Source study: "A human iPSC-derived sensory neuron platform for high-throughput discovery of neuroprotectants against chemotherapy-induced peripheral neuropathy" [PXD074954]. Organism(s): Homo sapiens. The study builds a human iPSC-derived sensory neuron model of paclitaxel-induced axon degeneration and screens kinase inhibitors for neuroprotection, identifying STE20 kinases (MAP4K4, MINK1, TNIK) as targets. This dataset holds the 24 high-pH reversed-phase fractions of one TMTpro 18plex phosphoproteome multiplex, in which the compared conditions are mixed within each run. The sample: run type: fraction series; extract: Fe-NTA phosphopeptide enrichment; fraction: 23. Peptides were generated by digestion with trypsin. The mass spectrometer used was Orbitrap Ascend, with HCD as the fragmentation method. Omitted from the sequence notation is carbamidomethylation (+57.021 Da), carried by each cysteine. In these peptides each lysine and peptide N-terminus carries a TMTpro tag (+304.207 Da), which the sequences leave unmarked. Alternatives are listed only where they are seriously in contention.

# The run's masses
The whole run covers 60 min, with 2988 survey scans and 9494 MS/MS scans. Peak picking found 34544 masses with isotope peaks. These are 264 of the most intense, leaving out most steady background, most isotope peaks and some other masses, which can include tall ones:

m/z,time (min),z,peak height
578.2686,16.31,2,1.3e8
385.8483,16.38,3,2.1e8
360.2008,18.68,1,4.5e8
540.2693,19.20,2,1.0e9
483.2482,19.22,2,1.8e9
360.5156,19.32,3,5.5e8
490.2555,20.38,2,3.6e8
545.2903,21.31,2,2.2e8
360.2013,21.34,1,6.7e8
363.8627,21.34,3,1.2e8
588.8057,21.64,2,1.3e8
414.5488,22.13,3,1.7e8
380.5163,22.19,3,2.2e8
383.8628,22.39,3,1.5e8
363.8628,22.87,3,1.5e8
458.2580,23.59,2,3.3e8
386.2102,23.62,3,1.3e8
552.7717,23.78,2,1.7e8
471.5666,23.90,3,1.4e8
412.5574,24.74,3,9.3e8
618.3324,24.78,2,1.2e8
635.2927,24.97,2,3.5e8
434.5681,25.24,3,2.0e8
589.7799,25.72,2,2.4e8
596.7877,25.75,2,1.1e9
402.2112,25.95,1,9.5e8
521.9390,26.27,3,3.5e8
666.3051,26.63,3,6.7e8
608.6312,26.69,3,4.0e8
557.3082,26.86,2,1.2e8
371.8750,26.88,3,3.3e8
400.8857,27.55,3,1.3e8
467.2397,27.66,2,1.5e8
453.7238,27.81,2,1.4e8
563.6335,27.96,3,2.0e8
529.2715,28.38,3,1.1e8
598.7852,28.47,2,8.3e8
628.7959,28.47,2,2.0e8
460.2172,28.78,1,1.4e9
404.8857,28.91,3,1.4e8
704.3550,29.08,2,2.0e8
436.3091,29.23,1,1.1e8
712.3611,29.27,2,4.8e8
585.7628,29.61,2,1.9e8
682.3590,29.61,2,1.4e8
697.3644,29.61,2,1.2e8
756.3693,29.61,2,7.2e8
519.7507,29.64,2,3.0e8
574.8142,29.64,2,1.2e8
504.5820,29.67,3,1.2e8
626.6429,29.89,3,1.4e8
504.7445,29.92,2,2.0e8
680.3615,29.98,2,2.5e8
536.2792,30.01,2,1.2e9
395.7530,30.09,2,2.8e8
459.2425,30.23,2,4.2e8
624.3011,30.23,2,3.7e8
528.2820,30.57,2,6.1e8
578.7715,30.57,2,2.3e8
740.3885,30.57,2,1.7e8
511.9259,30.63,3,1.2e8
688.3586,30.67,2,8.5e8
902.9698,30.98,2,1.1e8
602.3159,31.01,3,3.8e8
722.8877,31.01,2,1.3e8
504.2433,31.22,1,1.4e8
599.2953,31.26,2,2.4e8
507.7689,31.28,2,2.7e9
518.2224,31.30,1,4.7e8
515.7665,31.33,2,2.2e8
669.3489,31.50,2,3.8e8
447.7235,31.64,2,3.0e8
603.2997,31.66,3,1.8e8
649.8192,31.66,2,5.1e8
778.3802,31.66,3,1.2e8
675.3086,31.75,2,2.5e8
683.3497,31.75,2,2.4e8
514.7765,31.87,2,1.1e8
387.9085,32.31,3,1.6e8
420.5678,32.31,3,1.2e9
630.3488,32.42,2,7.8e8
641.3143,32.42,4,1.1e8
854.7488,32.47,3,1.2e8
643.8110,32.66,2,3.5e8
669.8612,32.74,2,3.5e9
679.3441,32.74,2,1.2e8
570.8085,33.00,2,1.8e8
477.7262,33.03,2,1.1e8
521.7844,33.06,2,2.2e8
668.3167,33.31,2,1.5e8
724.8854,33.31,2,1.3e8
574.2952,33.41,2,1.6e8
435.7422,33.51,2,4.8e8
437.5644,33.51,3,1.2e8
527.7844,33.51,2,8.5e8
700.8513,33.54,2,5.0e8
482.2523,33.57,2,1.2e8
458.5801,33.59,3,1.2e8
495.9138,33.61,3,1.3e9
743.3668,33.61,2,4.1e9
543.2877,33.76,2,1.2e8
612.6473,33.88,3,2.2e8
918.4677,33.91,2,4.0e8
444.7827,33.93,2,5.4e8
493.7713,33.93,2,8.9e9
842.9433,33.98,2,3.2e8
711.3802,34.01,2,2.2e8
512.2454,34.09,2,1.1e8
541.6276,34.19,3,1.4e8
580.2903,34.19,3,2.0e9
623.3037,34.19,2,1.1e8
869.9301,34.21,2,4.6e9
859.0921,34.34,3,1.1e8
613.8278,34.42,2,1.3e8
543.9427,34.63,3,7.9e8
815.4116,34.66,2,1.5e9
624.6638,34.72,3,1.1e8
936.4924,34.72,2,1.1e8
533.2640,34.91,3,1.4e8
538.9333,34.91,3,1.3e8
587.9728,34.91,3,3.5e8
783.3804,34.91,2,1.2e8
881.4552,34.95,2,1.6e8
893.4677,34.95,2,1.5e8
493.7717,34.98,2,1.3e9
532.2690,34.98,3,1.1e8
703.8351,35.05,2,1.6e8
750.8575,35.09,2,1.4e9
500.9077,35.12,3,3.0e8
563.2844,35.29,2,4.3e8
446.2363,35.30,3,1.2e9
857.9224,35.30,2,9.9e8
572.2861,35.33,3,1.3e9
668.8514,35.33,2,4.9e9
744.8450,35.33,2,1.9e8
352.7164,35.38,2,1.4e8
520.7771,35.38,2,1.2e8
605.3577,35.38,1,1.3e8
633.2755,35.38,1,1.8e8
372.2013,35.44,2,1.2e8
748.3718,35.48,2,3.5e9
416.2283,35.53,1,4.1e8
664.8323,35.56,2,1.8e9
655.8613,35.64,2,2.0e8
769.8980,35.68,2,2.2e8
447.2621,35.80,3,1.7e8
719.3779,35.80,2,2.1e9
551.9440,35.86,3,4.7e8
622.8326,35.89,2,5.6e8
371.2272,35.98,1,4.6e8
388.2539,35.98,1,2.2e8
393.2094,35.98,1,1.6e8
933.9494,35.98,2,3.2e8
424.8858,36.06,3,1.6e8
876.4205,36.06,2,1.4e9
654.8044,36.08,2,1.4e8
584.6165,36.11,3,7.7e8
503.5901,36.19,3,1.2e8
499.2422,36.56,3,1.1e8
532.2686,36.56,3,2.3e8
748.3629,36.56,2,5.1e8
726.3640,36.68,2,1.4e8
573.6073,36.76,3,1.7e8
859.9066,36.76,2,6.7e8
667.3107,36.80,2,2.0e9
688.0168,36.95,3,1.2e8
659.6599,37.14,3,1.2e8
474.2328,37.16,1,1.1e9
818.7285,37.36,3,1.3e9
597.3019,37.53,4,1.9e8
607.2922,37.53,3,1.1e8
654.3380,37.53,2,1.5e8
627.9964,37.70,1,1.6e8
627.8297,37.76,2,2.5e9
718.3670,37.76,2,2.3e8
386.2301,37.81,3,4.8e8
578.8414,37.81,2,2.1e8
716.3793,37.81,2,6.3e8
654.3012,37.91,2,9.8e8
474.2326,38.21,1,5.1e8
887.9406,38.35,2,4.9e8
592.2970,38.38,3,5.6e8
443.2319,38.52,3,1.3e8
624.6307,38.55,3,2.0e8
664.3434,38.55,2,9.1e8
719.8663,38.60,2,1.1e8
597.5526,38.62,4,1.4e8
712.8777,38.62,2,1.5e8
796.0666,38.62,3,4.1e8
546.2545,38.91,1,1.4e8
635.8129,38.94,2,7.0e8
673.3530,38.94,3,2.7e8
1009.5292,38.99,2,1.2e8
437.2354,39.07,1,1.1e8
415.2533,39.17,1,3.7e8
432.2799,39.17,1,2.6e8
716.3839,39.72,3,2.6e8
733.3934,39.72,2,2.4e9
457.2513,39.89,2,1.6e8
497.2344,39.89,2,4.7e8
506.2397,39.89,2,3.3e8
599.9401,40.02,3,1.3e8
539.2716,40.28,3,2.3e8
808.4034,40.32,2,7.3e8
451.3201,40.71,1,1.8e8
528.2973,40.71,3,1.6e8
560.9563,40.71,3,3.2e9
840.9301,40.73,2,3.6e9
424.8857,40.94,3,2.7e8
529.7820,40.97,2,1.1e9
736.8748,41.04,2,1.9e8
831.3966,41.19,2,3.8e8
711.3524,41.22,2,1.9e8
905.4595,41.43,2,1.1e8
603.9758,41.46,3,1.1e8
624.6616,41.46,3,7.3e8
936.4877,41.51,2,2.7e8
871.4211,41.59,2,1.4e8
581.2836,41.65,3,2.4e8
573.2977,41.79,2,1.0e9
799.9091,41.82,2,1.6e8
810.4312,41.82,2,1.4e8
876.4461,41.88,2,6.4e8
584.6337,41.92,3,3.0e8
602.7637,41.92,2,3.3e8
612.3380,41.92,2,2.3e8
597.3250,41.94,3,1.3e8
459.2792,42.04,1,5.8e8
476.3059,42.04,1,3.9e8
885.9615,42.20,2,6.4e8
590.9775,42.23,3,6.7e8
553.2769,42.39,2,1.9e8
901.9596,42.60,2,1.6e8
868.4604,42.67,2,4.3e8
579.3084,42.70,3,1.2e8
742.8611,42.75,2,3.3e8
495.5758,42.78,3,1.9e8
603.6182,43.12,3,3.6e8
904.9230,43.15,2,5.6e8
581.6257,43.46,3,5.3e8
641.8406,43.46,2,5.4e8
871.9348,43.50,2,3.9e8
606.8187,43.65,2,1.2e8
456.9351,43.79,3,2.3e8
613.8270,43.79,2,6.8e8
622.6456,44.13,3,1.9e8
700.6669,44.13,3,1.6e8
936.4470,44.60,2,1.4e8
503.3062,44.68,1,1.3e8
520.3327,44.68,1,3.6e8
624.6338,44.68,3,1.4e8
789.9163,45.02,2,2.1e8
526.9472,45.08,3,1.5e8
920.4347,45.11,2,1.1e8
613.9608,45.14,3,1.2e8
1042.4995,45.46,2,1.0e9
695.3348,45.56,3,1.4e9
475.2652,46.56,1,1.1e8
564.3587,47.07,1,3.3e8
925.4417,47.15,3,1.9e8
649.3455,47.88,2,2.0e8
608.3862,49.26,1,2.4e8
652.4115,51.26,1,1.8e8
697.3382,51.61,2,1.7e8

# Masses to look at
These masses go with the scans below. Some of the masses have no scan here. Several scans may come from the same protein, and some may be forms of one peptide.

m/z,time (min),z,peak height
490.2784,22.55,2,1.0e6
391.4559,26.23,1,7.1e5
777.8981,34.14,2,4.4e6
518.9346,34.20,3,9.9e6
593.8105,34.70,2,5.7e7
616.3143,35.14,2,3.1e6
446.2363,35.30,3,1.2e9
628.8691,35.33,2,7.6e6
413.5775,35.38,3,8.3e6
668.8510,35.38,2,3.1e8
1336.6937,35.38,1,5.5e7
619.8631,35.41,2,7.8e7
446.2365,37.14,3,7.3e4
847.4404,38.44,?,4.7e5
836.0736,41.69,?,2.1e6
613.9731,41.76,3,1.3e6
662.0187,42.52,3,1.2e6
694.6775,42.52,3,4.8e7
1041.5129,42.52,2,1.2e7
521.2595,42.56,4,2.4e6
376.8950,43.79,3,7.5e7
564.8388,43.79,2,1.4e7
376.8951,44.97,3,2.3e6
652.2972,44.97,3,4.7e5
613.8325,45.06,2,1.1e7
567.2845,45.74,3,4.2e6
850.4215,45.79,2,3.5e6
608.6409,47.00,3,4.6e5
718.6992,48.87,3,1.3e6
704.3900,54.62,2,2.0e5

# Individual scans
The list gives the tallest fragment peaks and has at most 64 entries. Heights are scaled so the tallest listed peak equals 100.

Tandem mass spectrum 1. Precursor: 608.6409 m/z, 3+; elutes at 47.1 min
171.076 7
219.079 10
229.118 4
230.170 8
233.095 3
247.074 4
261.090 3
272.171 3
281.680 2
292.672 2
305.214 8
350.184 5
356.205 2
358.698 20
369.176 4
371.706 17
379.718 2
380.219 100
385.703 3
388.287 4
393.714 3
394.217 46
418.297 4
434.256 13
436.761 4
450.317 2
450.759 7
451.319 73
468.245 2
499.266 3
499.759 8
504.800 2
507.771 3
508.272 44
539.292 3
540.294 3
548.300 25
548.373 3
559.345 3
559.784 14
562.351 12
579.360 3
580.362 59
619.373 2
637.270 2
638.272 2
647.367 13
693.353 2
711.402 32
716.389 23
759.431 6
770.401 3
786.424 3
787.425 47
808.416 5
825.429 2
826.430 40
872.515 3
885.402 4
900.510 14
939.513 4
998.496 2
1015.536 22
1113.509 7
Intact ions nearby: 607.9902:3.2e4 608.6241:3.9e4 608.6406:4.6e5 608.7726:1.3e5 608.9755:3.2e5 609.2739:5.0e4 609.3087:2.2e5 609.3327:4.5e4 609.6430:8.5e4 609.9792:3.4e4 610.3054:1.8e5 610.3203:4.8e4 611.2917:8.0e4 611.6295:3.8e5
Assigned peaks:
- 451.319: y1 +K
- 580.362: y2 +E
- 711.402: y3 +M
- 356.205: y3²⁺
- 826.430: y4 +D
- 939.513: y5 +L
- 434.256: b1 +E
- 548.300: b2 +N
- 647.367: b3 +V
- 885.402: b5 +S(ph)A
- 1113.509: b7 +LD
- 562.351: y2-H2O
- 281.680: y2-H2O²⁺
- 808.416: y4-H2O
- 540.294: y7-H3PO4²⁺
- 716.389: b4-H3PO4
- 787.425: b5-H3PO4
- 900.510: b6-H3PO4
- 1015.536: b7-H3PO4
- 619.373: a3
- 219.079: internal-DM-CO
- 229.118: internal-LD
- 233.095: internal-ME-CO
- 247.074: internal-DM
- 261.090: internal-ME
- 305.214: tag ion
Putative IDs: {"ENVS(ph)ALDMEK": "99%"}
From: Pinin (PNN, Q9H307)

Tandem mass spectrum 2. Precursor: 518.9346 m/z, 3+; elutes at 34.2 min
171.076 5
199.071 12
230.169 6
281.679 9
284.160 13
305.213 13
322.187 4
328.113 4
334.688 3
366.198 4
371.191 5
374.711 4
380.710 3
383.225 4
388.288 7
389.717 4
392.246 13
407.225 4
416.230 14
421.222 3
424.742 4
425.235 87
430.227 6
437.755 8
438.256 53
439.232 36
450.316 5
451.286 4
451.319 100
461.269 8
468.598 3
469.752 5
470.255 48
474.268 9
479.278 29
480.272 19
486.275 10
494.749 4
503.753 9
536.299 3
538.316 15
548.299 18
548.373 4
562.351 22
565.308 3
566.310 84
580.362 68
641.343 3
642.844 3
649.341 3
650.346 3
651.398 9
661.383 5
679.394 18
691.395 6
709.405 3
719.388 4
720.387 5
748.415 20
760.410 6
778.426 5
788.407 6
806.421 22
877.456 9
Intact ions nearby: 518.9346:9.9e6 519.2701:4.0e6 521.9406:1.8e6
Assigned peaks:
- 451.319: y1 +K
- 580.362: y2 +E
- 709.405: y3 +E
- 392.246: b1 +S
- 479.278: b2 +S
- 566.310: b3 +S
- 679.394: b4 +I
- 562.351: y2-H2O
- 281.679: y2-H2O²⁺
- 691.395: y3-H2O
- 778.426: y4-H3PO4
- 389.717: y4-H3PO4²⁺
- 461.269: b2-H2O
- 548.299: b3-H2O
- 661.383: b4-H2O
- 748.415: b5-H3PO4
- 877.456: b6-H3PO4
- 451.286: a2
- 538.316: a3
- 651.398: a4
- 486.275: precursor-H3PO4³⁺
- 305.213: tag ion
Putative IDs: {"SSSIS(ph)EEK": "99%"}
From: Apoptotic chromatin condensation inducer in the nucleus (ACIN1, Q9UKV3)

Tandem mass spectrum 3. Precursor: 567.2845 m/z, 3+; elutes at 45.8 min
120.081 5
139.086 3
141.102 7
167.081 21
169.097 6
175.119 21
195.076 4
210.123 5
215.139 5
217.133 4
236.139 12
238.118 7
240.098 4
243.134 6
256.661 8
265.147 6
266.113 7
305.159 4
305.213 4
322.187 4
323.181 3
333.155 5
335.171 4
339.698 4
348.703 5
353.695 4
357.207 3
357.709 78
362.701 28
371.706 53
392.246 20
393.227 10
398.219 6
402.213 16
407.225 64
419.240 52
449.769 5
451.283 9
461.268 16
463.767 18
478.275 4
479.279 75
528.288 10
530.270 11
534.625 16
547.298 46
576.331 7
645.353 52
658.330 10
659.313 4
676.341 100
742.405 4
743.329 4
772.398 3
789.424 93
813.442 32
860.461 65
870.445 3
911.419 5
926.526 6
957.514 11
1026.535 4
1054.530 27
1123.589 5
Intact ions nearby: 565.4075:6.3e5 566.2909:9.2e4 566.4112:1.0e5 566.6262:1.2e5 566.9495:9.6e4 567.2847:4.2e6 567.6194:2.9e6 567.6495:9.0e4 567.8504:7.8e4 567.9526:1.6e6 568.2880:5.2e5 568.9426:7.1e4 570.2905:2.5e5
Assigned peaks:
- 175.119: y1 +R
- 322.187: y2 +F
- 419.240: y3 +P
- 210.123: y3²⁺
- 547.298: y4 +Q
- 676.341: y5 +E
- 789.424: y6 +L
- 860.461: y7 +A
- 957.514: y8 +P
- 392.246: b1 +S
- 479.279: b2 +S
- 576.331: b3 +P
- 743.329: b4 +S(ph)
- 911.419: b6 +PA
- 305.159: y2-NH3
- 402.213: y3-NH3
- 530.270: y4-NH3
- 658.330: y5-H2O
- 659.313: y5-NH3
- 772.398: y6-NH3
- 1026.535: y9-H3PO4
- 1123.589: y10-H3PO4
- 461.268: b2-H2O
- 645.353: b4-H3PO4
- 742.405: b5-H3PO4
- 813.442: b6-H3PO4
- 926.526: b7-H3PO4
- 451.283: a2
- 534.625: precursor-H3PO4³⁺
- 141.102: internal-PA-CO
- 169.097: internal-PA
- 215.139: internal-LE-CO
- 243.134: internal-LE
- 120.081: imm. F
- 305.213: tag ion
Putative IDs: {"SSPS(ph)PALEQPFR": "99%"}
From: Synergin gamma (SYNRG, Q9UMZ2)

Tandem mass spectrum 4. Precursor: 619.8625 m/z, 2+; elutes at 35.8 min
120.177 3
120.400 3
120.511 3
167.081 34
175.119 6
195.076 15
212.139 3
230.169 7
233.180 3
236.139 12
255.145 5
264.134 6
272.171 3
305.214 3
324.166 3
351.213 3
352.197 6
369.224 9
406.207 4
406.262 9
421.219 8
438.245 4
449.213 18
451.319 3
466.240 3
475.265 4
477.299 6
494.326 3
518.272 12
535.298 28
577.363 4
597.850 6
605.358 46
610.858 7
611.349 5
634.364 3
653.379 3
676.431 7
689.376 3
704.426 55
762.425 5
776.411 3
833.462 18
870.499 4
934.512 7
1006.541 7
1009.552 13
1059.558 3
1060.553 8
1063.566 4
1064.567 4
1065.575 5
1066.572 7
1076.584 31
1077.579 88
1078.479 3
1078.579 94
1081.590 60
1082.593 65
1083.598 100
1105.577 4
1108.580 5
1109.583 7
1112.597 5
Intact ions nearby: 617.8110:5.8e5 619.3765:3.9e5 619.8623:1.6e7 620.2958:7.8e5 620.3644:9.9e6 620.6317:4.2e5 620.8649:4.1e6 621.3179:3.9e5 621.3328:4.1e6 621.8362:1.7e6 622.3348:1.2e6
Assigned peaks:
- 175.119: y1 +R
- 272.171: y2 +P
- 369.224: y3 +P
- 438.245: y4 +S(-h2o)
- 535.298: y5 +P
- 634.364: y6 +V
- 762.425: y7 +Q
- 833.462: y8 +A
- 406.262: b1 +T
- 477.299: b2 +A
- 605.358: b3 +Q
- 704.426: b4 +V
- 870.499: b6 +PS(-h2o)
- 255.145: y2-NH3
- 351.213: y3-H2O
- 352.197: y3-NH3
- 421.219: y4-NH3
- 518.272: y5-NH3
- 577.363: a3
- 676.431: a4
- 610.858: precursor-H2O²⁺
- 611.349: precursor-NH3²⁺
- 264.134: internal-PS(-h2o)P
- 305.214: tag ion
Putative IDs: {"TAQVPS(-h2o)PPR": "90%"}
From: Apoptotic chromatin condensation inducer in the nucleus (ACIN1, Q9UKV3)

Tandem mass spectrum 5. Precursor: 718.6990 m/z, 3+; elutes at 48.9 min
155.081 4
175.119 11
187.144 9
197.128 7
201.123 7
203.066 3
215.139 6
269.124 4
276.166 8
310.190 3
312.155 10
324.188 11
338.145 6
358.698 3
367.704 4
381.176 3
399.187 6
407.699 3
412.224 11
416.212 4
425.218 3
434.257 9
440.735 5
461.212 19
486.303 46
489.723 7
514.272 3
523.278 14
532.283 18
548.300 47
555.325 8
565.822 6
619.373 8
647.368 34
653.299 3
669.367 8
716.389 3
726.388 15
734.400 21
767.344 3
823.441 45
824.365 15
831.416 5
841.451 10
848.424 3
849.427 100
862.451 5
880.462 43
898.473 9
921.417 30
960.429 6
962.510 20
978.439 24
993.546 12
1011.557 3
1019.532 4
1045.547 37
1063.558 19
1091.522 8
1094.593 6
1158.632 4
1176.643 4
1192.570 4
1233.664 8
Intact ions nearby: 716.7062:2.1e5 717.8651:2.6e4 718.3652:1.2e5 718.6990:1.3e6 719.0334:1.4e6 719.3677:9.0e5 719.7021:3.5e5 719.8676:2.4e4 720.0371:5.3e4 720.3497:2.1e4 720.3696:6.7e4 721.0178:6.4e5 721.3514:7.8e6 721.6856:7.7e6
Assigned peaks:
- 175.119: y1 +R
- 276.166: y2 +T
- 486.303: y4 +PI
- 653.299: y5 +S(ph)
- 767.344: y6 +N
- 824.365: y7 +G
- 921.417: y8 +P
- 461.212: y8²⁺
- 978.439: y9 +G
- 489.723: y9²⁺
- 1091.522: y10 +L
- 1192.570: y11 +T
- 434.257: b1 +E
- 548.300: b2 +N
- 647.368: b3 +V
- 734.400: b4 +S
- 849.427: b5 +D
- 962.510: b6 +L
- 1063.558: b7 +T
- 1176.643: b8 +L
- 1233.664: b9 +G
- 555.325: y5-H3PO4
- 669.367: y6-H3PO4
- 726.388: y7-H3PO4
- 823.441: y8-H3PO4
- 412.224: y8-H3PO4²⁺
- 880.462: y9-H3PO4
- 960.429: y9-H2O
- 440.735: y9-H3PO4²⁺
- 993.546: y10-H3PO4
- 1094.593: y11-H3PO4
- 716.389: b4-H2O
- 831.416: b5-H2O
- 1045.547: b7-H2O
- 1158.632: b8-H2O
- 619.373: a3
- 155.081: internal-GP
- 187.144: internal-LT-CO
- 197.128: internal-LT-H2O
- 203.066: internal-SD
- 215.139: internal-LT
- 269.124: internal-PGN
Putative IDs: {"ENVSDLTLGPGNS(ph)PITR": "99%"}
From: AMMECR1-like protein (AMMECR1L, Q6DCA0)

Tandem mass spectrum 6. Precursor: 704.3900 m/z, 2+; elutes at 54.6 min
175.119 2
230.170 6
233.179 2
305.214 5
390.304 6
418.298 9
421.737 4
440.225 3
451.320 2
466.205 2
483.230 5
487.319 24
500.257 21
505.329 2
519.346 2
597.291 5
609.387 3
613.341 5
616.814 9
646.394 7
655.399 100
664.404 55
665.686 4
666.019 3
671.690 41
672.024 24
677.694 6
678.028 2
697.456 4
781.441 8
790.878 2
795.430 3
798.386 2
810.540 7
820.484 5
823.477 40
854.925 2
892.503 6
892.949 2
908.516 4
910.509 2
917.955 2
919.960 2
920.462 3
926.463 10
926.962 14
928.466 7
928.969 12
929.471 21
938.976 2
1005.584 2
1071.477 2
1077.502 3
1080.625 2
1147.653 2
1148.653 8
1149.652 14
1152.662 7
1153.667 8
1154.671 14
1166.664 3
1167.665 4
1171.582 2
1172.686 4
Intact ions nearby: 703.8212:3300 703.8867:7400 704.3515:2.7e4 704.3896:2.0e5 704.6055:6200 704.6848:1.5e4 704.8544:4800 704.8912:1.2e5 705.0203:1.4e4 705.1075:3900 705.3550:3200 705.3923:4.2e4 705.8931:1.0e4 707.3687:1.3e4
Assigned peaks:
- 175.119: y1 +R
- 500.257: y6
- 613.341: y7 +L
- 823.477: y9 +PL
- 418.298: b1 +L
- 795.430: b4 +S(ph)PL
- 908.516: b5 +L
- 483.230: y6-NH3
- 892.503: y10-H3PO4
- 487.319: b2-H3PO4
- 697.456: b4-H3PO4
- 810.540: b5-H3PO4
- 390.304: a1
- 655.399: precursor-H3PO4²⁺
- 305.214: tag ion
Putative IDs: {"LS(ph)PLLPGGGGR": "99%"}
From: Melanoma inhibitory activity protein 2 (MIA2, Q96PC5)

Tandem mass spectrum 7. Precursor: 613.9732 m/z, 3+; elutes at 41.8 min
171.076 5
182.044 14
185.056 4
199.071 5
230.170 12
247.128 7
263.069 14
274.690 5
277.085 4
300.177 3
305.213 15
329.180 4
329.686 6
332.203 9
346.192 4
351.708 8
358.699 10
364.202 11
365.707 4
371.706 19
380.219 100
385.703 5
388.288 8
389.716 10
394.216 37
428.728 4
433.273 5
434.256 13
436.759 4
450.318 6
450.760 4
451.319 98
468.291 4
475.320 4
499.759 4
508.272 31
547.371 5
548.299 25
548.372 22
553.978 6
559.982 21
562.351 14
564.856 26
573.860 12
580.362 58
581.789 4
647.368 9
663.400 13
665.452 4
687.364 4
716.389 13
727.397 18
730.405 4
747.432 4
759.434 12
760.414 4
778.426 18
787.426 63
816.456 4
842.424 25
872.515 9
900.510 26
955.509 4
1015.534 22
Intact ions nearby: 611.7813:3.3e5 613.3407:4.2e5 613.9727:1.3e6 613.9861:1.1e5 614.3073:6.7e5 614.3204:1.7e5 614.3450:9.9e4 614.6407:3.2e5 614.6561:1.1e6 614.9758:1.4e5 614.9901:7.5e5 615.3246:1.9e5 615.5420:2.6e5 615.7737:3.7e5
Compared with scan 1, this peptide measures about 16.00 Da heavier. Shared peaks include that scan's b1, b2, b3, y1 and y2. Shifted by that mass, divided by the ion's charge: scan 1's y3 to 727.397, y3²⁺ to 364.202, y4 to 842.424, y5 to 955.509.
Assigned peaks:
- 451.319: y1 +K
- 580.362: y2 +E
- 727.397: y3 +M(ox)
- 364.202: y3²⁺
- 842.424: y4 +D
- 955.509: y5 +L
- 434.256: b1 +E
- 548.299: b2 +N
- 647.368: b3 +V
- 562.351: y2-H2O
- 663.400: y3-CH4SO
- 332.203: y3-CH4SO²⁺
- 778.426: y4-CH4SO
- 716.389: b4-H3PO4
- 787.426: b5-H3PO4
- 900.510: b6-H3PO4
- 1015.534: b7-H3PO4
- 263.069: internal-DM(ox)
- 277.085: internal-M(ox)E
- 305.213: tag ion
Putative IDs: {"ENVS(ph)ALDM(ox)EK": "99%"}
From: Pinin (PNN, Q9H307)

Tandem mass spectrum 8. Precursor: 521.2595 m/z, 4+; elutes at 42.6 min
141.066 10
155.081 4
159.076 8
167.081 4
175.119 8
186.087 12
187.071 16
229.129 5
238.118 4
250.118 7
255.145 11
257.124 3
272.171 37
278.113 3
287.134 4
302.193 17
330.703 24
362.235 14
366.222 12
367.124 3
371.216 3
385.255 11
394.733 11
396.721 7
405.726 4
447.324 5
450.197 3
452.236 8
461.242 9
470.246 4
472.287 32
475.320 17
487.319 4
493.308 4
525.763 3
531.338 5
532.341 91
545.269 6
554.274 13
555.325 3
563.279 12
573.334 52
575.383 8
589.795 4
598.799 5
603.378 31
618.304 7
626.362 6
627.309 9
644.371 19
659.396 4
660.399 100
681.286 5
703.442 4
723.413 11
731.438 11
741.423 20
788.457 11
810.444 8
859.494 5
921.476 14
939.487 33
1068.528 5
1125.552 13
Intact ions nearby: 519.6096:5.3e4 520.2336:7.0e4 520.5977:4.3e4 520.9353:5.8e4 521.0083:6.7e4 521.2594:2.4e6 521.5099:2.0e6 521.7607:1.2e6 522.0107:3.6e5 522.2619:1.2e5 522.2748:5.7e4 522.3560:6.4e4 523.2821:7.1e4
Assigned peaks:
- 175.119: y1 +R
- 272.171: y2 +P
- 385.255: y3 +L
- 472.287: y4 +S
- 573.334: y5 +T
- 644.371: y6 +A
- 741.423: y7 +P
- 371.216: y7²⁺
- 362.235: b1 +G
- 475.320: b2 +L
- 532.341: b3 +G
- 603.378: b4 +A
- 660.399: b5 +G
- 731.438: b6 +A
- 788.457: b7 +G
- 859.494: b8 +A
- 255.145: y2-NH3
- 555.325: y5-H2O
- 626.362: y6-H2O
- 723.413: y7-H2O
- 810.444: y8-H3PO4
- 405.726: y8-H3PO4²⁺
- 939.487: y9-H3PO4
- 470.246: y9-H3PO4²⁺
- 1068.528: y10-H3PO4
- 1125.552: y11-H3PO4
- 563.279: y11-H3PO4²⁺
- 598.799: y12-H3PO4²⁺
- 627.309: y13-H3PO4²⁺
- 447.324: a2
- 575.383: a4
- 703.442: a6
- 159.076: internal-GE-CO
- 186.087: internal-GAG
- 187.071: internal-GE
- 257.124: internal-GAGA
Putative IDs: {"GLGAGAGAGEES(ph)PATSLPR": "99%"}
From: Membrane-associated progesterone receptor component 2 (PGRMC2, O15173)

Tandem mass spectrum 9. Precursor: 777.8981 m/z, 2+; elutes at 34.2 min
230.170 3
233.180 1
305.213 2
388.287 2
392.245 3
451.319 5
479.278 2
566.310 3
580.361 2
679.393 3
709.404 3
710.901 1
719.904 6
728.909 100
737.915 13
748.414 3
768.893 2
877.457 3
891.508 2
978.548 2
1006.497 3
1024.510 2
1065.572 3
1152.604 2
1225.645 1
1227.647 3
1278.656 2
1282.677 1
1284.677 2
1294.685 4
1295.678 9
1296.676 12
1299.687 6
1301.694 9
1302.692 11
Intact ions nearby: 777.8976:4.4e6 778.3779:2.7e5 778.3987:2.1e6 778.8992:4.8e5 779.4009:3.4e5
Same neutral mass as scan 2, in a different charge state and at about the same time. Recurring here: that scan's b1, b2, b3, b4, y1, y2 and y3.
Assigned peaks:
- 451.319: y1 +K
- 580.361: y2 +E
- 709.404: y3 +E
- 392.245: b1 +S
- 479.278: b2 +S
- 566.310: b3 +S
- 679.393: b4 +I
- 891.508: y5-H3PO4
- 978.548: y6-H3PO4
- 1065.572: y7-H3PO4
- 748.414: b5-H3PO4
- 877.457: b6-H3PO4
- 1006.497: b7-H3PO4
- 728.909: precursor-H3PO4²⁺
- 768.893: precursor-H2O²⁺
- 305.213: tag ion
Putative IDs: {"SSSIS(ph)EEK": "99%"}
From: Apoptotic chromatin condensation inducer in the nucleus (ACIN1, Q9UKV3)

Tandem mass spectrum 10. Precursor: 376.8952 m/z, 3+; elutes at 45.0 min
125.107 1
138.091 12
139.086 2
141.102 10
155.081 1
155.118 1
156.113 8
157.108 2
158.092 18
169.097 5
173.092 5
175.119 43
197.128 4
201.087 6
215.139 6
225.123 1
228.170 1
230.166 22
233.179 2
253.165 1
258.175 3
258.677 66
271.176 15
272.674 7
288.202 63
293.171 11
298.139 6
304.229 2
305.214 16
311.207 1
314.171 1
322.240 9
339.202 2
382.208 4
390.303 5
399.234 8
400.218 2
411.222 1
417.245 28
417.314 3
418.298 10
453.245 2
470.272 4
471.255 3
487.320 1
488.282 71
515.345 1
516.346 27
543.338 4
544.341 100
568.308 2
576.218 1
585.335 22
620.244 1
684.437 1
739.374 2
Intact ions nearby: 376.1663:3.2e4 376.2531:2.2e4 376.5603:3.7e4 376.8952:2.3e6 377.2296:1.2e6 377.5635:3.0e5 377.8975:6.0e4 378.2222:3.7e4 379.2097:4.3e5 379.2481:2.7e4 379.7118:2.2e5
Assigned peaks:
- 175.119: y1 +R
- 288.202: y2 +L
- 417.245: y3 +E
- 488.282: y4 +A
- 585.335: y5 +P
- 293.171: y5²⁺
- 418.298: b1 +L
- 487.320: b2 +S(-h2o)
- 544.341: b3 +G
- 157.108: y1-H2O
- 158.092: y1-NH3
- 271.176: y2-NH3
- 399.234: y3-H2O
- 400.218: y3-NH3
- 470.272: y4-H2O
- 471.255: y4-NH3
- 568.308: y5-NH3
- 390.303: a1
- 516.346: a3
- 141.102: internal-PA-CO
- 155.081: internal-GP
- 169.097: internal-PA
- 173.092: internal-AE-CO
- 201.087: internal-AE
- 298.139: internal-PAE
- 314.171: internal-AEL
- 411.222: internal-PAEL
- 305.214: tag ion
Putative IDs: {"LS(-h2o)GPAELR": "85%", "other": "15%"}
From: Melanoma inhibitory activity protein 2 (MIA2, Q96PC5) (or a close relative)

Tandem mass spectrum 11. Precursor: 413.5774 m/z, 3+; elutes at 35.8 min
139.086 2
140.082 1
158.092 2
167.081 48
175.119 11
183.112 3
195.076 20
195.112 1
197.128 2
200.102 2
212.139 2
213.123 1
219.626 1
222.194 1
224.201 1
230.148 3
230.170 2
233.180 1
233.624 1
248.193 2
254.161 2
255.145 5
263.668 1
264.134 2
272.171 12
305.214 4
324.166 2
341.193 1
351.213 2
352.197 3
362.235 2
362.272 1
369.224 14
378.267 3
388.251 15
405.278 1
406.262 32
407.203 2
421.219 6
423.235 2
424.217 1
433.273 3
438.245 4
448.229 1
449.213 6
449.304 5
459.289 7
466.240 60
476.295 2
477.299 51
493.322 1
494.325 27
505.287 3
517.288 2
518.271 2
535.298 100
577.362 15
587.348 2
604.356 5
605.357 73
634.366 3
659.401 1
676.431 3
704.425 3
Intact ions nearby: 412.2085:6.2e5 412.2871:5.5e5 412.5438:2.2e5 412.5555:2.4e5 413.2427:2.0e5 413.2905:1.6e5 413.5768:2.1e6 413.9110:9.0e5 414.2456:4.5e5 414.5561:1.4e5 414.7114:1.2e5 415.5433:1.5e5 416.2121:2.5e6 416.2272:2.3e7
Same neutral mass as scan 4, at another charge and at about the same time. The peaks in common include that scan's b3, b4, y1, y2, y3, y4, y5 and y6.
Assigned peaks:
- 175.119: y1 +R
- 272.171: y2 +P
- 369.224: y3 +P
- 438.245: y4 +S(-h2o)
- 219.626: y4²⁺
- 535.298: y5 +P
- 634.366: y6 +V
- 406.262: b1 +T
- 477.299: b2 +A
- 605.357: b3 +Q
- 704.425: b4 +V
- 158.092: y1-NH3
- 254.161: y2-H2O
- 255.145: y2-NH3
- 351.213: y3-H2O
- 352.197: y3-NH3
- 421.219: y4-NH3
- 517.288: y5-H2O
- 518.271: y5-NH3
- 459.289: b2-H2O
- 587.348: b3-H2O
- 378.267: a1
- 449.304: a2
- 577.362: a3
- 676.431: a4
- 139.086: internal-PS(-h2o)-CO
- 167.081: internal-PS(-h2o)
- 195.112: internal-PP
- 197.128: internal-VP
- 200.102: internal-AQ
- 264.134: internal-PS(-h2o)P
- 305.214: tag ion
Putative IDs: {"TAQVPS(-h2o)PPR": "90%"}
From: Apoptotic chromatin condensation inducer in the nucleus (ACIN1, Q9UKV3)

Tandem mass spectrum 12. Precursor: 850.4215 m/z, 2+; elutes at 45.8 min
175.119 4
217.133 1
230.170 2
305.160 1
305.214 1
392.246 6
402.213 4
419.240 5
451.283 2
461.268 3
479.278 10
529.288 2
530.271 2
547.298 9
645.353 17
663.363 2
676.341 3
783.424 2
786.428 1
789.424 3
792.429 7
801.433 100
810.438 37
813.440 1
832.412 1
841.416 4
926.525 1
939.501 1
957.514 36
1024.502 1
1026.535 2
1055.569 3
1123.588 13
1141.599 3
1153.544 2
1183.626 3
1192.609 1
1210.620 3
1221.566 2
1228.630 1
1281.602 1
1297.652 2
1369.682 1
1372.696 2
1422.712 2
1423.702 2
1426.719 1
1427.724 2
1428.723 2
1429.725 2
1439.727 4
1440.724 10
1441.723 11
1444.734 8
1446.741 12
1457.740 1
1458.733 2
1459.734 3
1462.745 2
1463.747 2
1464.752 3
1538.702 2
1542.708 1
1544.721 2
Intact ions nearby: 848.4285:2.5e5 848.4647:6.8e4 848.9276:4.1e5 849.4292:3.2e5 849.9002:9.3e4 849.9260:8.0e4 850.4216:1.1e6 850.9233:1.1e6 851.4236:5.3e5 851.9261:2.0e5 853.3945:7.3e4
The same neutral mass as scan 3, at another charge and at about the same time. Shared peaks include that scan's b1, b2, y1, y3, y4, y5, y6 and y8.
Assigned peaks:
- 175.119: y1 +R
- 419.240: y3 +PF
- 547.298: y4 +Q
- 676.341: y5 +E
- 789.424: y6 +L
- 957.514: y8 +PA
- 1221.566: y10 +PS(ph)
- 392.246: b1 +S
- 479.278: b2 +S
- 1024.502: b7
- 1153.544: b8 +E
- 1281.602: b9 +Q
- 305.160: y2-NH3
- 402.213: y3-NH3
- 529.288: y4-H2O
- 530.271: y4-NH3
- 939.501: y8-H2O
- 1026.535: y9-H3PO4
- 1123.588: y10-H3PO4
- 1210.620: y11-H3PO4
- 461.268: b2-H2O
- 645.353: b4-H3PO4
- 813.440: b6-H3PO4
- 926.525: b7-H3PO4
- 1055.569: b8-H3PO4
- 1183.626: b9-H3PO4
- 451.283: a2
- 801.433: precursor-H3PO4²⁺
- 841.416: precursor-H2O²⁺
- 305.214: tag ion
Putative IDs: {"SSPS(ph)PALEQPFR": "99%"}
From: Synergin gamma (SYNRG, Q9UMZ2)

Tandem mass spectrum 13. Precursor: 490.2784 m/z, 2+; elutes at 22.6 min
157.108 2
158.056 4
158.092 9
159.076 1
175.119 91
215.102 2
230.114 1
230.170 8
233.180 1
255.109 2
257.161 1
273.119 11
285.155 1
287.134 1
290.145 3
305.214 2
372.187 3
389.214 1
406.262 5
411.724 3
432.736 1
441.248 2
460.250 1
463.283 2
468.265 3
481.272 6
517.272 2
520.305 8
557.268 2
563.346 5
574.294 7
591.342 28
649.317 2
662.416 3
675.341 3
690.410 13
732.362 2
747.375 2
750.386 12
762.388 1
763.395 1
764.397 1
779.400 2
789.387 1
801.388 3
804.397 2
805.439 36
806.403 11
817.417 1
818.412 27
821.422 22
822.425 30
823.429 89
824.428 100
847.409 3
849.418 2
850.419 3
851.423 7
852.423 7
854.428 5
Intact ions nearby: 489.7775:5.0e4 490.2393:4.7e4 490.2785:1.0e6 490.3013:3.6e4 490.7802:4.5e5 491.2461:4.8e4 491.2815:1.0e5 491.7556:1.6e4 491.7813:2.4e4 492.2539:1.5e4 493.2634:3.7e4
Assigned peaks:
- 175.119: y1 +R
- 290.145: y2 +D
- 389.214: y3 +V
- 460.250: y4 +A
- 517.272: y5 +G
- 574.294: y6 +G
- 406.262: b1 +T
- 463.283: b2 +G
- 520.305: b3 +G
- 591.342: b4 +A
- 690.410: b5 +V
- 805.439: b6 +D
- 157.108: y1-H2O
- 158.092: y1-NH3
- 273.119: y2-NH3
- 372.187: y3-NH3
- 557.268: y6-NH3
- 563.346: a4
- 662.416: a5
- 481.272: precursor-H2O²⁺
- 285.155: internal-GGAV
- 305.214: tag ion
Putative IDs: {"TGGAVDR": "99%"}
From: Tubulin polymerization-promoting protein family member 3 (TPPP3, Q9BW30)

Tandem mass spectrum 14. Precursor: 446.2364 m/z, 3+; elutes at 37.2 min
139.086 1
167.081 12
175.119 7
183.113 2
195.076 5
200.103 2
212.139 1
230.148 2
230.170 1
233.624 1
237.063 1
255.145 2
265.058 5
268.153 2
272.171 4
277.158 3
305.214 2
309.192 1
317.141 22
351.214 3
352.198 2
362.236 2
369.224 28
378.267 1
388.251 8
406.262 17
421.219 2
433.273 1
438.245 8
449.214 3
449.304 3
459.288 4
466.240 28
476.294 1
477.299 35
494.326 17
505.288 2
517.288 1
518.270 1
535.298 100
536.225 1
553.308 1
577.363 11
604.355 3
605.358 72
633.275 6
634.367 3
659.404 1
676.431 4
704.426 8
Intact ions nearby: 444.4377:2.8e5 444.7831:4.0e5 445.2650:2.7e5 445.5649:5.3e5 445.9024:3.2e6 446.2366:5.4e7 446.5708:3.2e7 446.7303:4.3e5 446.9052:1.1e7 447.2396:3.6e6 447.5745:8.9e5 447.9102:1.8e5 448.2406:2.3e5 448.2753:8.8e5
Compared with scan 4, this peptide measures about 97.98 Da heavier. Recurring here: that scan's b1, b2, b3, b4, y1, y2 and y3. Moved by the same mass: that scan's y4 to 536.225, y5 to 633.275.
Assigned peaks:
- 175.119: y1 +R
- 272.171: y2 +P
- 369.224: y3 +P
- 536.225: y4 +S(ph)
- 633.275: y5 +P
- 317.141: y5²⁺
- 406.262: b1 +T
- 477.299: b2 +A
- 605.358: b3 +Q
- 704.426: b4 +V
- 255.145: y2-NH3
- 351.214: y3-H2O
- 352.198: y3-NH3
- 438.245: y4-H3PO4
- 535.298: y5-H3PO4
- 268.153: y5-H3PO4²⁺
- 634.367: y6-H3PO4
- 459.288: b2-H2O
- 378.267: a1
- 449.304: a2
- 577.363: a3
- 676.431: a4
- 200.103: internal-AQ
- 237.063: internal-PS(ph)-CO
- 265.058: internal-PS(ph)
- 305.214: tag ion
Putative IDs: {"TAQVPS(ph)PPR": "99%"}
From: Apoptotic chromatin condensation inducer in the nucleus (ACIN1, Q9UKV3)

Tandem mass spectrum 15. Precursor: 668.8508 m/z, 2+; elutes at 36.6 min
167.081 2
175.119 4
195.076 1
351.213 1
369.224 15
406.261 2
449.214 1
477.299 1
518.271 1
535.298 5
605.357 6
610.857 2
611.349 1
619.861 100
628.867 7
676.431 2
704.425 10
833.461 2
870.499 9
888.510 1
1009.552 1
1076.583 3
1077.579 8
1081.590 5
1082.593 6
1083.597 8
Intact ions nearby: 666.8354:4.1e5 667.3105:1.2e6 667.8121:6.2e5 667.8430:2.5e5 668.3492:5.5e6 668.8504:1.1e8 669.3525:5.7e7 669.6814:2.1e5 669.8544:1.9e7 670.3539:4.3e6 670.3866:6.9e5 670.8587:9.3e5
Same neutral mass as scan 14, at another charge. Shared peaks include scan 14's b1, b2, b3, b4, y1 and y3.
Assigned peaks:
- 175.119: y1 +R
- 369.224: y3 +PP
- 406.261: b1 +T
- 477.299: b2 +A
- 605.357: b3 +Q
- 704.425: b4 +V
- 351.213: y3-H2O
- 535.298: y5-H3PO4
- 833.461: y8-H3PO4
- 870.499: b6-H3PO4
- 676.431: a4
- 619.861: precursor-H3PO4²⁺
Putative IDs: {"TAQVPS(ph)PPR": "99%"}
From: Apoptotic chromatin condensation inducer in the nucleus (ACIN1, Q9UKV3)

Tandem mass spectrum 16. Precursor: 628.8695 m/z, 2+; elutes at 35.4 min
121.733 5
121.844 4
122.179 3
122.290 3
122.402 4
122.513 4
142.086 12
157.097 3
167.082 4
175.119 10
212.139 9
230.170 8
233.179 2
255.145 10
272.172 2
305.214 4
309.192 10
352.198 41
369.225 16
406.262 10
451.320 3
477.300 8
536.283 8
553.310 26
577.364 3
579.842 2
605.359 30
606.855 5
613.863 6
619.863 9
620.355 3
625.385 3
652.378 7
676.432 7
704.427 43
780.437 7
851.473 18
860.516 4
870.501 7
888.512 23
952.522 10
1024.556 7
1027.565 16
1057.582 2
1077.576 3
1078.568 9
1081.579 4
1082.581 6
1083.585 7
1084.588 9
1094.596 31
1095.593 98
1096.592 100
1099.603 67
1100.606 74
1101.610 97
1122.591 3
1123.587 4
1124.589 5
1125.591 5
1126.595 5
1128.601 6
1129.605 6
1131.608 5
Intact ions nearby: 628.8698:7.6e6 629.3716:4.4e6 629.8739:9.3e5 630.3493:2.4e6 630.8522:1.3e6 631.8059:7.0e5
Compared with scan 4, the neutral mass is about 18.01 Da heavier. Recurring here: that scan's b1, b2, b3, b4, y1, y2 and y3. Moved by the same mass: that scan's b6 to 888.512, y5 to 553.310, y6 to 652.378, y7 to 780.437, y8 to 851.473.
Assigned peaks:
- 175.119: y1 +R
- 272.172: y2 +P
- 369.225: y3 +P
- 553.310: y5 +PS
- 652.378: y6 +V
- 780.437: y7 +Q
- 851.473: y8 +A
- 406.262: b1 +T
- 477.300: b2 +A
- 605.359: b3 +Q
- 704.427: b4 +V
- 888.512: b6 +PS
- 255.145: y2-NH3
- 352.198: y3-NH3
- 536.283: y5-NH3
- 870.501: b6-H2O
- 577.364: a3
- 676.432: a4
- 860.516: a6
- 619.863: precursor-H2O²⁺
- 620.355: precursor-NH3²⁺
- 305.214: tag ion
Putative IDs: {"TAQVPSPPR": "99%"}
From: Apoptotic chromatin condensation inducer in the nucleus (ACIN1, Q9UKV3)

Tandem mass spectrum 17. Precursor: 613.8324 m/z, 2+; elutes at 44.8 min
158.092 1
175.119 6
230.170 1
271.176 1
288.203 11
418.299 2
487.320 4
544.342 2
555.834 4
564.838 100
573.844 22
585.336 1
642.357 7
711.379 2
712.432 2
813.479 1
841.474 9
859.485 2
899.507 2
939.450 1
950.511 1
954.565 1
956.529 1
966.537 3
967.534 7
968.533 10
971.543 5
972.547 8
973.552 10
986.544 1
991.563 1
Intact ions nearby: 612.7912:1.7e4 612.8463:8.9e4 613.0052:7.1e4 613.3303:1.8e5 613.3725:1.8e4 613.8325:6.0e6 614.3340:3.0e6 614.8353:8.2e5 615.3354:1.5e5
Against scan 10, the neutral mass is about 97.99 Da heavier. The peaks in common include that scan's b1, y1, y2 and y5.
Assigned peaks:
- 175.119: y1 +R
- 288.203: y2 +L
- 585.336: y5 +PAE
- 642.357: y6 +G
- 418.299: b1 +L
- 939.450: b6
- 158.092: y1-NH3
- 271.176: y2-NH3
- 711.379: y7-H3PO4
- 487.320: b2-H3PO4
- 544.342: b3-H3PO4
- 712.432: b5-H3PO4
- 841.474: b6-H3PO4
- 954.565: b7-H3PO4
- 564.838: precursor-H3PO4²⁺
Putative IDs: {"LS(ph)GPAELR": "90%"}
From: Melanoma inhibitory activity protein 2 (MIA2, Q96PC5) (or a close relative)

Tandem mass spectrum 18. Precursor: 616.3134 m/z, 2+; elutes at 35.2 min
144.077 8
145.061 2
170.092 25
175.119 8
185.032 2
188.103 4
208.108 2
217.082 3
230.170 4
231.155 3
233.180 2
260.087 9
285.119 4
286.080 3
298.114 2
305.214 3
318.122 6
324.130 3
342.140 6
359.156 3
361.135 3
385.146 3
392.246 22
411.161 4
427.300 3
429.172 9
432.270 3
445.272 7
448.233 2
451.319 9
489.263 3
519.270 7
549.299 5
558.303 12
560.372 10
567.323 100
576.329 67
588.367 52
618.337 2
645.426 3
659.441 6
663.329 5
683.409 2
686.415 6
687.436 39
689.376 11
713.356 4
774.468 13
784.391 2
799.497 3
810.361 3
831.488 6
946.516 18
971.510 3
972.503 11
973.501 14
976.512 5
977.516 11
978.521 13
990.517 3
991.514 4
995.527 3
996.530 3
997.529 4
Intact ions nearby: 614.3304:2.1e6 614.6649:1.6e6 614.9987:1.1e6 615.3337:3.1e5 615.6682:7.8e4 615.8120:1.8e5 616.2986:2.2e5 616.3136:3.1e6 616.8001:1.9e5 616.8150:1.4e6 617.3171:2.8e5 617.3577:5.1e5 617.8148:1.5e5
Assigned peaks:
- 175.119: y1 +R
- 448.233: y3 +IC
- 519.270: y4 +A
- 618.337: y5 +V
- 689.376: y6 +A
- 713.356: b4
- 784.391: b5 +A
- 318.122: y2-NH3
- 445.272: b2-H3PO4
- 686.415: b5-H3PO4
- 799.497: b6-H3PO4
- 567.323: precursor-H3PO4²⁺
- 305.214: tag ion
Putative IDs: {"GT(ph)AVAICR": "99%"}
From: Sarcoplasmic/endoplasmic reticulum calcium ATPase 2 (ATP2A2, P16615) (or a close relative)

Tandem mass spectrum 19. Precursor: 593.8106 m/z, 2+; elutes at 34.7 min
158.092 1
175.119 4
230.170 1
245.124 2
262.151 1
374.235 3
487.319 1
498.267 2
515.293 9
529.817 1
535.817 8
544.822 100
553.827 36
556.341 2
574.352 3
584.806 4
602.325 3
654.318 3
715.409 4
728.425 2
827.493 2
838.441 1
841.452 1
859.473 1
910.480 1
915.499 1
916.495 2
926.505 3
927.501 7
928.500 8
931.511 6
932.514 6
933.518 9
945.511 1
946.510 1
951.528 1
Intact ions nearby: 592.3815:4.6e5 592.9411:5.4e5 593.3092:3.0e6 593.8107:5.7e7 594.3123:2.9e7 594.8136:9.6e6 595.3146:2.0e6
Assigned peaks:
- 175.119: y1 +R
- 262.151: y2 +S
- 515.293: y5 +PGV
- 602.325: y6 +S
- 715.409: y7 +L
- 158.092: y1-NH3
- 245.124: y2-NH3
- 498.267: y5-NH3
- 487.319: b2-H3PO4
- 574.352: b3-H3PO4
- 654.318: b3-H2O
- 728.425: b5-H3PO4
- 827.493: b6-H3PO4
- 544.822: precursor-H3PO4²⁺
- 584.806: precursor-H2O²⁺
Putative IDs: {"S(ph)LSPGVSR": "99%"}
From: Apoptotic chromatin condensation inducer in the nucleus (ACIN1, Q9UKV3)

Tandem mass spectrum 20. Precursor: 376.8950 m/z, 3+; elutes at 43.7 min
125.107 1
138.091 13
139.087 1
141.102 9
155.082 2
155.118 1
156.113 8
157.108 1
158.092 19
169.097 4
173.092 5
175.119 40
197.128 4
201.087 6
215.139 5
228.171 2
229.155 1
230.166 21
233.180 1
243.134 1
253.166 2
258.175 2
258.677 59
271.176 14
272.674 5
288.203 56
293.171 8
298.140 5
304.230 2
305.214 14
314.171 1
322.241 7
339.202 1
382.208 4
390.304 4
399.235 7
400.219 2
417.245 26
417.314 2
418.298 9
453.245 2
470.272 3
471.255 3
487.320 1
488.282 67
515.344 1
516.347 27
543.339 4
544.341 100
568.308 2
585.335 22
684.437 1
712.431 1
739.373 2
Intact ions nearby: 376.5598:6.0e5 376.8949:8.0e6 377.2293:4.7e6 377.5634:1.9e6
The same precursor as scan 10. Shared peaks include that scan's b2, b3, y1, y2, y3, y4, y5 and y5²⁺.
Assigned peaks:
- 175.119: y1 +R
- 288.203: y2 +L
- 417.245: y3 +E
- 488.282: y4 +A
- 585.335: y5 +P
- 293.171: y5²⁺
- 418.298: b1 +L
- 487.320: b2 +S(-h2o)
- 544.341: b3 +G
- 712.431: b5 +PA
- 157.108: y1-H2O
- 158.092: y1-NH3
- 271.176: y2-NH3
- 399.235: y3-H2O
- 400.219: y3-NH3
- 470.272: y4-H2O
- 471.255: y4-NH3
- 568.308: y5-NH3
- 390.304: a1
- 516.347: a3
- 684.437: a5
- 141.102: internal-PA-CO
- 155.082: internal-GP
- 169.097: internal-PA
- 173.092: internal-AE-CO
- 201.087: internal-AE
- 215.139: internal-EL-CO
- 243.134: internal-EL
- 298.140: internal-PAE
- 314.171: internal-AEL
- 305.214: tag ion
Putative IDs: {"LS(-h2o)GPAELR": "85%", "other": "15%"}
From: Melanoma inhibitory activity protein 2 (MIA2, Q96PC5) (or a close relative)

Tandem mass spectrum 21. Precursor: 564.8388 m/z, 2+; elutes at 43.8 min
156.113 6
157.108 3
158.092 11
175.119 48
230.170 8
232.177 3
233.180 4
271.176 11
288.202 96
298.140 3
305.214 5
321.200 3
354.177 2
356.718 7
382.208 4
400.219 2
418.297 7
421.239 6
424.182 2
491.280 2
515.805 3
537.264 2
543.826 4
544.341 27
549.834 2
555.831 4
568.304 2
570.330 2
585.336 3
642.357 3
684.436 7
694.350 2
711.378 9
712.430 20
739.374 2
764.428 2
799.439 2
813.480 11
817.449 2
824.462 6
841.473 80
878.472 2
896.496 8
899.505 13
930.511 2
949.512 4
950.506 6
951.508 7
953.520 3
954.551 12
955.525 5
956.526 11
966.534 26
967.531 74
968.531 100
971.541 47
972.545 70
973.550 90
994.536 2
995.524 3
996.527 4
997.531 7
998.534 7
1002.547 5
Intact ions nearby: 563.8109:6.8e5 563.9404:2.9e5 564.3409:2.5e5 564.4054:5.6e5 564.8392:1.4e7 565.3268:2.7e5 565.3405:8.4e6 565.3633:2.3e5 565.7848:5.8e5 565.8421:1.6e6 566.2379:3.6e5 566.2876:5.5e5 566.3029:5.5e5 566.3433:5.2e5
The same neutral mass as scan 20, in a different charge state and at about the same time. Shared peaks include scan 20's b1, b3, b5, y1, y2 and y5.
Assigned peaks:
- 175.119: y1 +R
- 288.202: y2 +L
- 585.336: y5 +PAE
- 642.357: y6 +G
- 711.378: y7 +S(-h2o)
- 418.297: b1 +L
- 544.341: b3 +S(-h2o)G
- 712.430: b5 +PA
- 841.473: b6 +E
- 954.551: b7 +L
- 157.108: y1-H2O
- 158.092: y1-NH3
- 271.176: y2-NH3
- 400.219: y3-NH3
- 568.304: y5-NH3
- 694.350: y7-NH3
- 684.436: a5
- 813.480: a6
- 555.831: precursor-H2O²⁺
- 298.140: internal-PAE
- 305.214: tag ion
Putative IDs: {"LS(-h2o)GPAELR": "90%"}
From: Melanoma inhibitory activity protein 2 (MIA2, Q96PC5) (or a close relative)

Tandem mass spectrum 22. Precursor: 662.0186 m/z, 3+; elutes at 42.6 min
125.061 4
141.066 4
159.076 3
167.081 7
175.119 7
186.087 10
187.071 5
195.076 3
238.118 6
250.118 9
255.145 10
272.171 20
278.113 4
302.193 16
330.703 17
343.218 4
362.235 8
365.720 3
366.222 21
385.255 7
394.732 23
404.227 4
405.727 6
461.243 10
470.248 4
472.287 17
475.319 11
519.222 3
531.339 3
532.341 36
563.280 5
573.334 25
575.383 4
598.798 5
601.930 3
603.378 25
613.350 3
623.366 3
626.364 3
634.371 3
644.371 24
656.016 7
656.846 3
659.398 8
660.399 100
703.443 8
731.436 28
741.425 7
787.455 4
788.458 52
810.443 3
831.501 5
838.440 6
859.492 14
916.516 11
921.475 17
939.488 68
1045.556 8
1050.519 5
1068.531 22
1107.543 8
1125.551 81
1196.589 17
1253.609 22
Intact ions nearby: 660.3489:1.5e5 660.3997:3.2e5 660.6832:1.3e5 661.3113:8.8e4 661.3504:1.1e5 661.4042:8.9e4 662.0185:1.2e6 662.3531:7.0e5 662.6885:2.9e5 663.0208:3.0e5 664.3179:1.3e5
Against scan 8, this peptide measures about 97.97 Da lighter. Recurring here: that scan's b8, y1, y2, y3, y4, y5, y6 and y7.
Assigned peaks:
- 175.119: y1 +R
- 272.171: y2 +P
- 385.255: y3 +L
- 472.287: y4 +S
- 573.334: y5 +T
- 644.371: y6 +A
- 741.425: y7 +P
- 810.443: y8 +S(-h2o)
- 405.727: y8²⁺
- 939.488: y9 +E
- 470.248: y9²⁺
- 1068.531: y10 +E
- 1125.551: y11 +G
- 563.280: y11²⁺
- 1196.589: y12 +A
- 598.798: y12²⁺
- 1253.609: y13 +G
- 362.235: b1 +G
- 475.319: b2 +L
- 532.341: b3 +G
- 603.378: b4 +A
- 660.399: b5 +G
- 731.436: b6 +A
- 788.458: b7 +G
- 859.492: b8 +A
- 916.516: b9 +G
- 1045.556: b10 +E
- 255.145: y2-NH3
- 626.364: y6-H2O
- 921.475: y9-H2O
- 461.243: y9-H2O²⁺
- 1050.519: y10-H2O
- 1107.543: y11-H2O
- 575.383: a4
- 703.443: a6
- 831.501: a8
- 656.016: precursor-H2O³⁺
- 159.076: internal-GE-CO
- 167.081: internal-S(-h2o)P
- 186.087: internal-GAG
- 187.071: internal-GE
- 238.118: internal-S(-h2o)PA
Putative IDs: {"GLGAGAGAGEES(-h2o)PATSLPR": "90%"}
From: Membrane-associated progesterone receptor component 2 (PGRMC2, O15173)

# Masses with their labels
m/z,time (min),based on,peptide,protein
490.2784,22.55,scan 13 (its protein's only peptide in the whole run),TGGAVDR,TPPP3 (rests on one peptide)
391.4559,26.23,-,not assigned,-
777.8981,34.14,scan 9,SSSIS(ph)EEK,ACIN1
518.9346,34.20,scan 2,SSSIS(ph)EEK,ACIN1
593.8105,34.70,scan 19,S(ph)LSPGVSR,ACIN1
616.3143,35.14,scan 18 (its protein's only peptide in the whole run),GT(ph)AVAICR,ATP2A2 (or a close relative) (rests on one peptide)
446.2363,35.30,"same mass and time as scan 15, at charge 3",TAQVPS(ph)PPR,ACIN1
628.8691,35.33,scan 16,TAQVPSPPR,ACIN1
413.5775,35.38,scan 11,TAQVPS(-h2o)PPR,ACIN1
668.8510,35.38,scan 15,TAQVPS(ph)PPR,ACIN1
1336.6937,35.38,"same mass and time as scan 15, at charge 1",TAQVPS(ph)PPR,ACIN1
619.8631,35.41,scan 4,TAQVPS(-h2o)PPR,ACIN1
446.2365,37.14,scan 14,TAQVPS(ph)PPR,ACIN1
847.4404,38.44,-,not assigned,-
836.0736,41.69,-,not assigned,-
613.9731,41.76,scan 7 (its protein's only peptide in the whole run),ENVS(ph)ALDM(ox)EK,PNN (rests on one peptide)
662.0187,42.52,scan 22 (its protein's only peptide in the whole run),GLGAGAGAGEES(-h2o)PATSLPR,PGRMC2 (rests on one peptide)
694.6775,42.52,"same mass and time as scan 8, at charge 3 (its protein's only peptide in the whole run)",GLGAGAGAGEES(ph)PATSLPR,PGRMC2 (rests on one peptide)
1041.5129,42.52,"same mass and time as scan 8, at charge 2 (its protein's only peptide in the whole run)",GLGAGAGAGEES(ph)PATSLPR,PGRMC2 (rests on one peptide)
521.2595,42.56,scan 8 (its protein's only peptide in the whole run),GLGAGAGAGEES(ph)PATSLPR,PGRMC2 (rests on one peptide)
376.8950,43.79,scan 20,LS(-h2o)GPAELR,MIA2 (or a close relative)
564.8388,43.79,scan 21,LS(-h2o)GPAELR,MIA2 (or a close relative)
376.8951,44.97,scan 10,LS(-h2o)GPAELR,MIA2 (or a close relative)
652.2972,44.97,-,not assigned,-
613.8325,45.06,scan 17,LS(ph)GPAELR,MIA2 (or a close relative)
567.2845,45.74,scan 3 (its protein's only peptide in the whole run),SSPS(ph)PALEQPFR,SYNRG (rests on one peptide)
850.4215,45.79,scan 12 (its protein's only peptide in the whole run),SSPS(ph)PALEQPFR,SYNRG (rests on one peptide)
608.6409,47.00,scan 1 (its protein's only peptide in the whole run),ENVS(ph)ALDMEK,PNN (rests on one peptide)
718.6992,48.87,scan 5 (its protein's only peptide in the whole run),ENVSDLTLGPGNS(ph)PITR,AMMECR1L (rests on one peptide)
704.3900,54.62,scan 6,LS(ph)PLLPGGGGR,MIA2

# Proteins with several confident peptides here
- Scans 2, 4, 9, 11, 14, 15, 16 and 19: 3 peptides of Apoptotic chromatin condensation inducer in the nucleus (ACIN1, Q9UKV3). These scans cover residues 206-213, 655-662 and 999-1007 of its 1341 residues.
- Scans 6, 10, 17, 20 and 21: 2 peptides of Melanoma inhibitory activity protein 2 (MIA2, Q96PC5). These scans cover residues 1155-1165 and 1242-1249 of its 1412 residues. 1 of the peptides could also come from a close relative.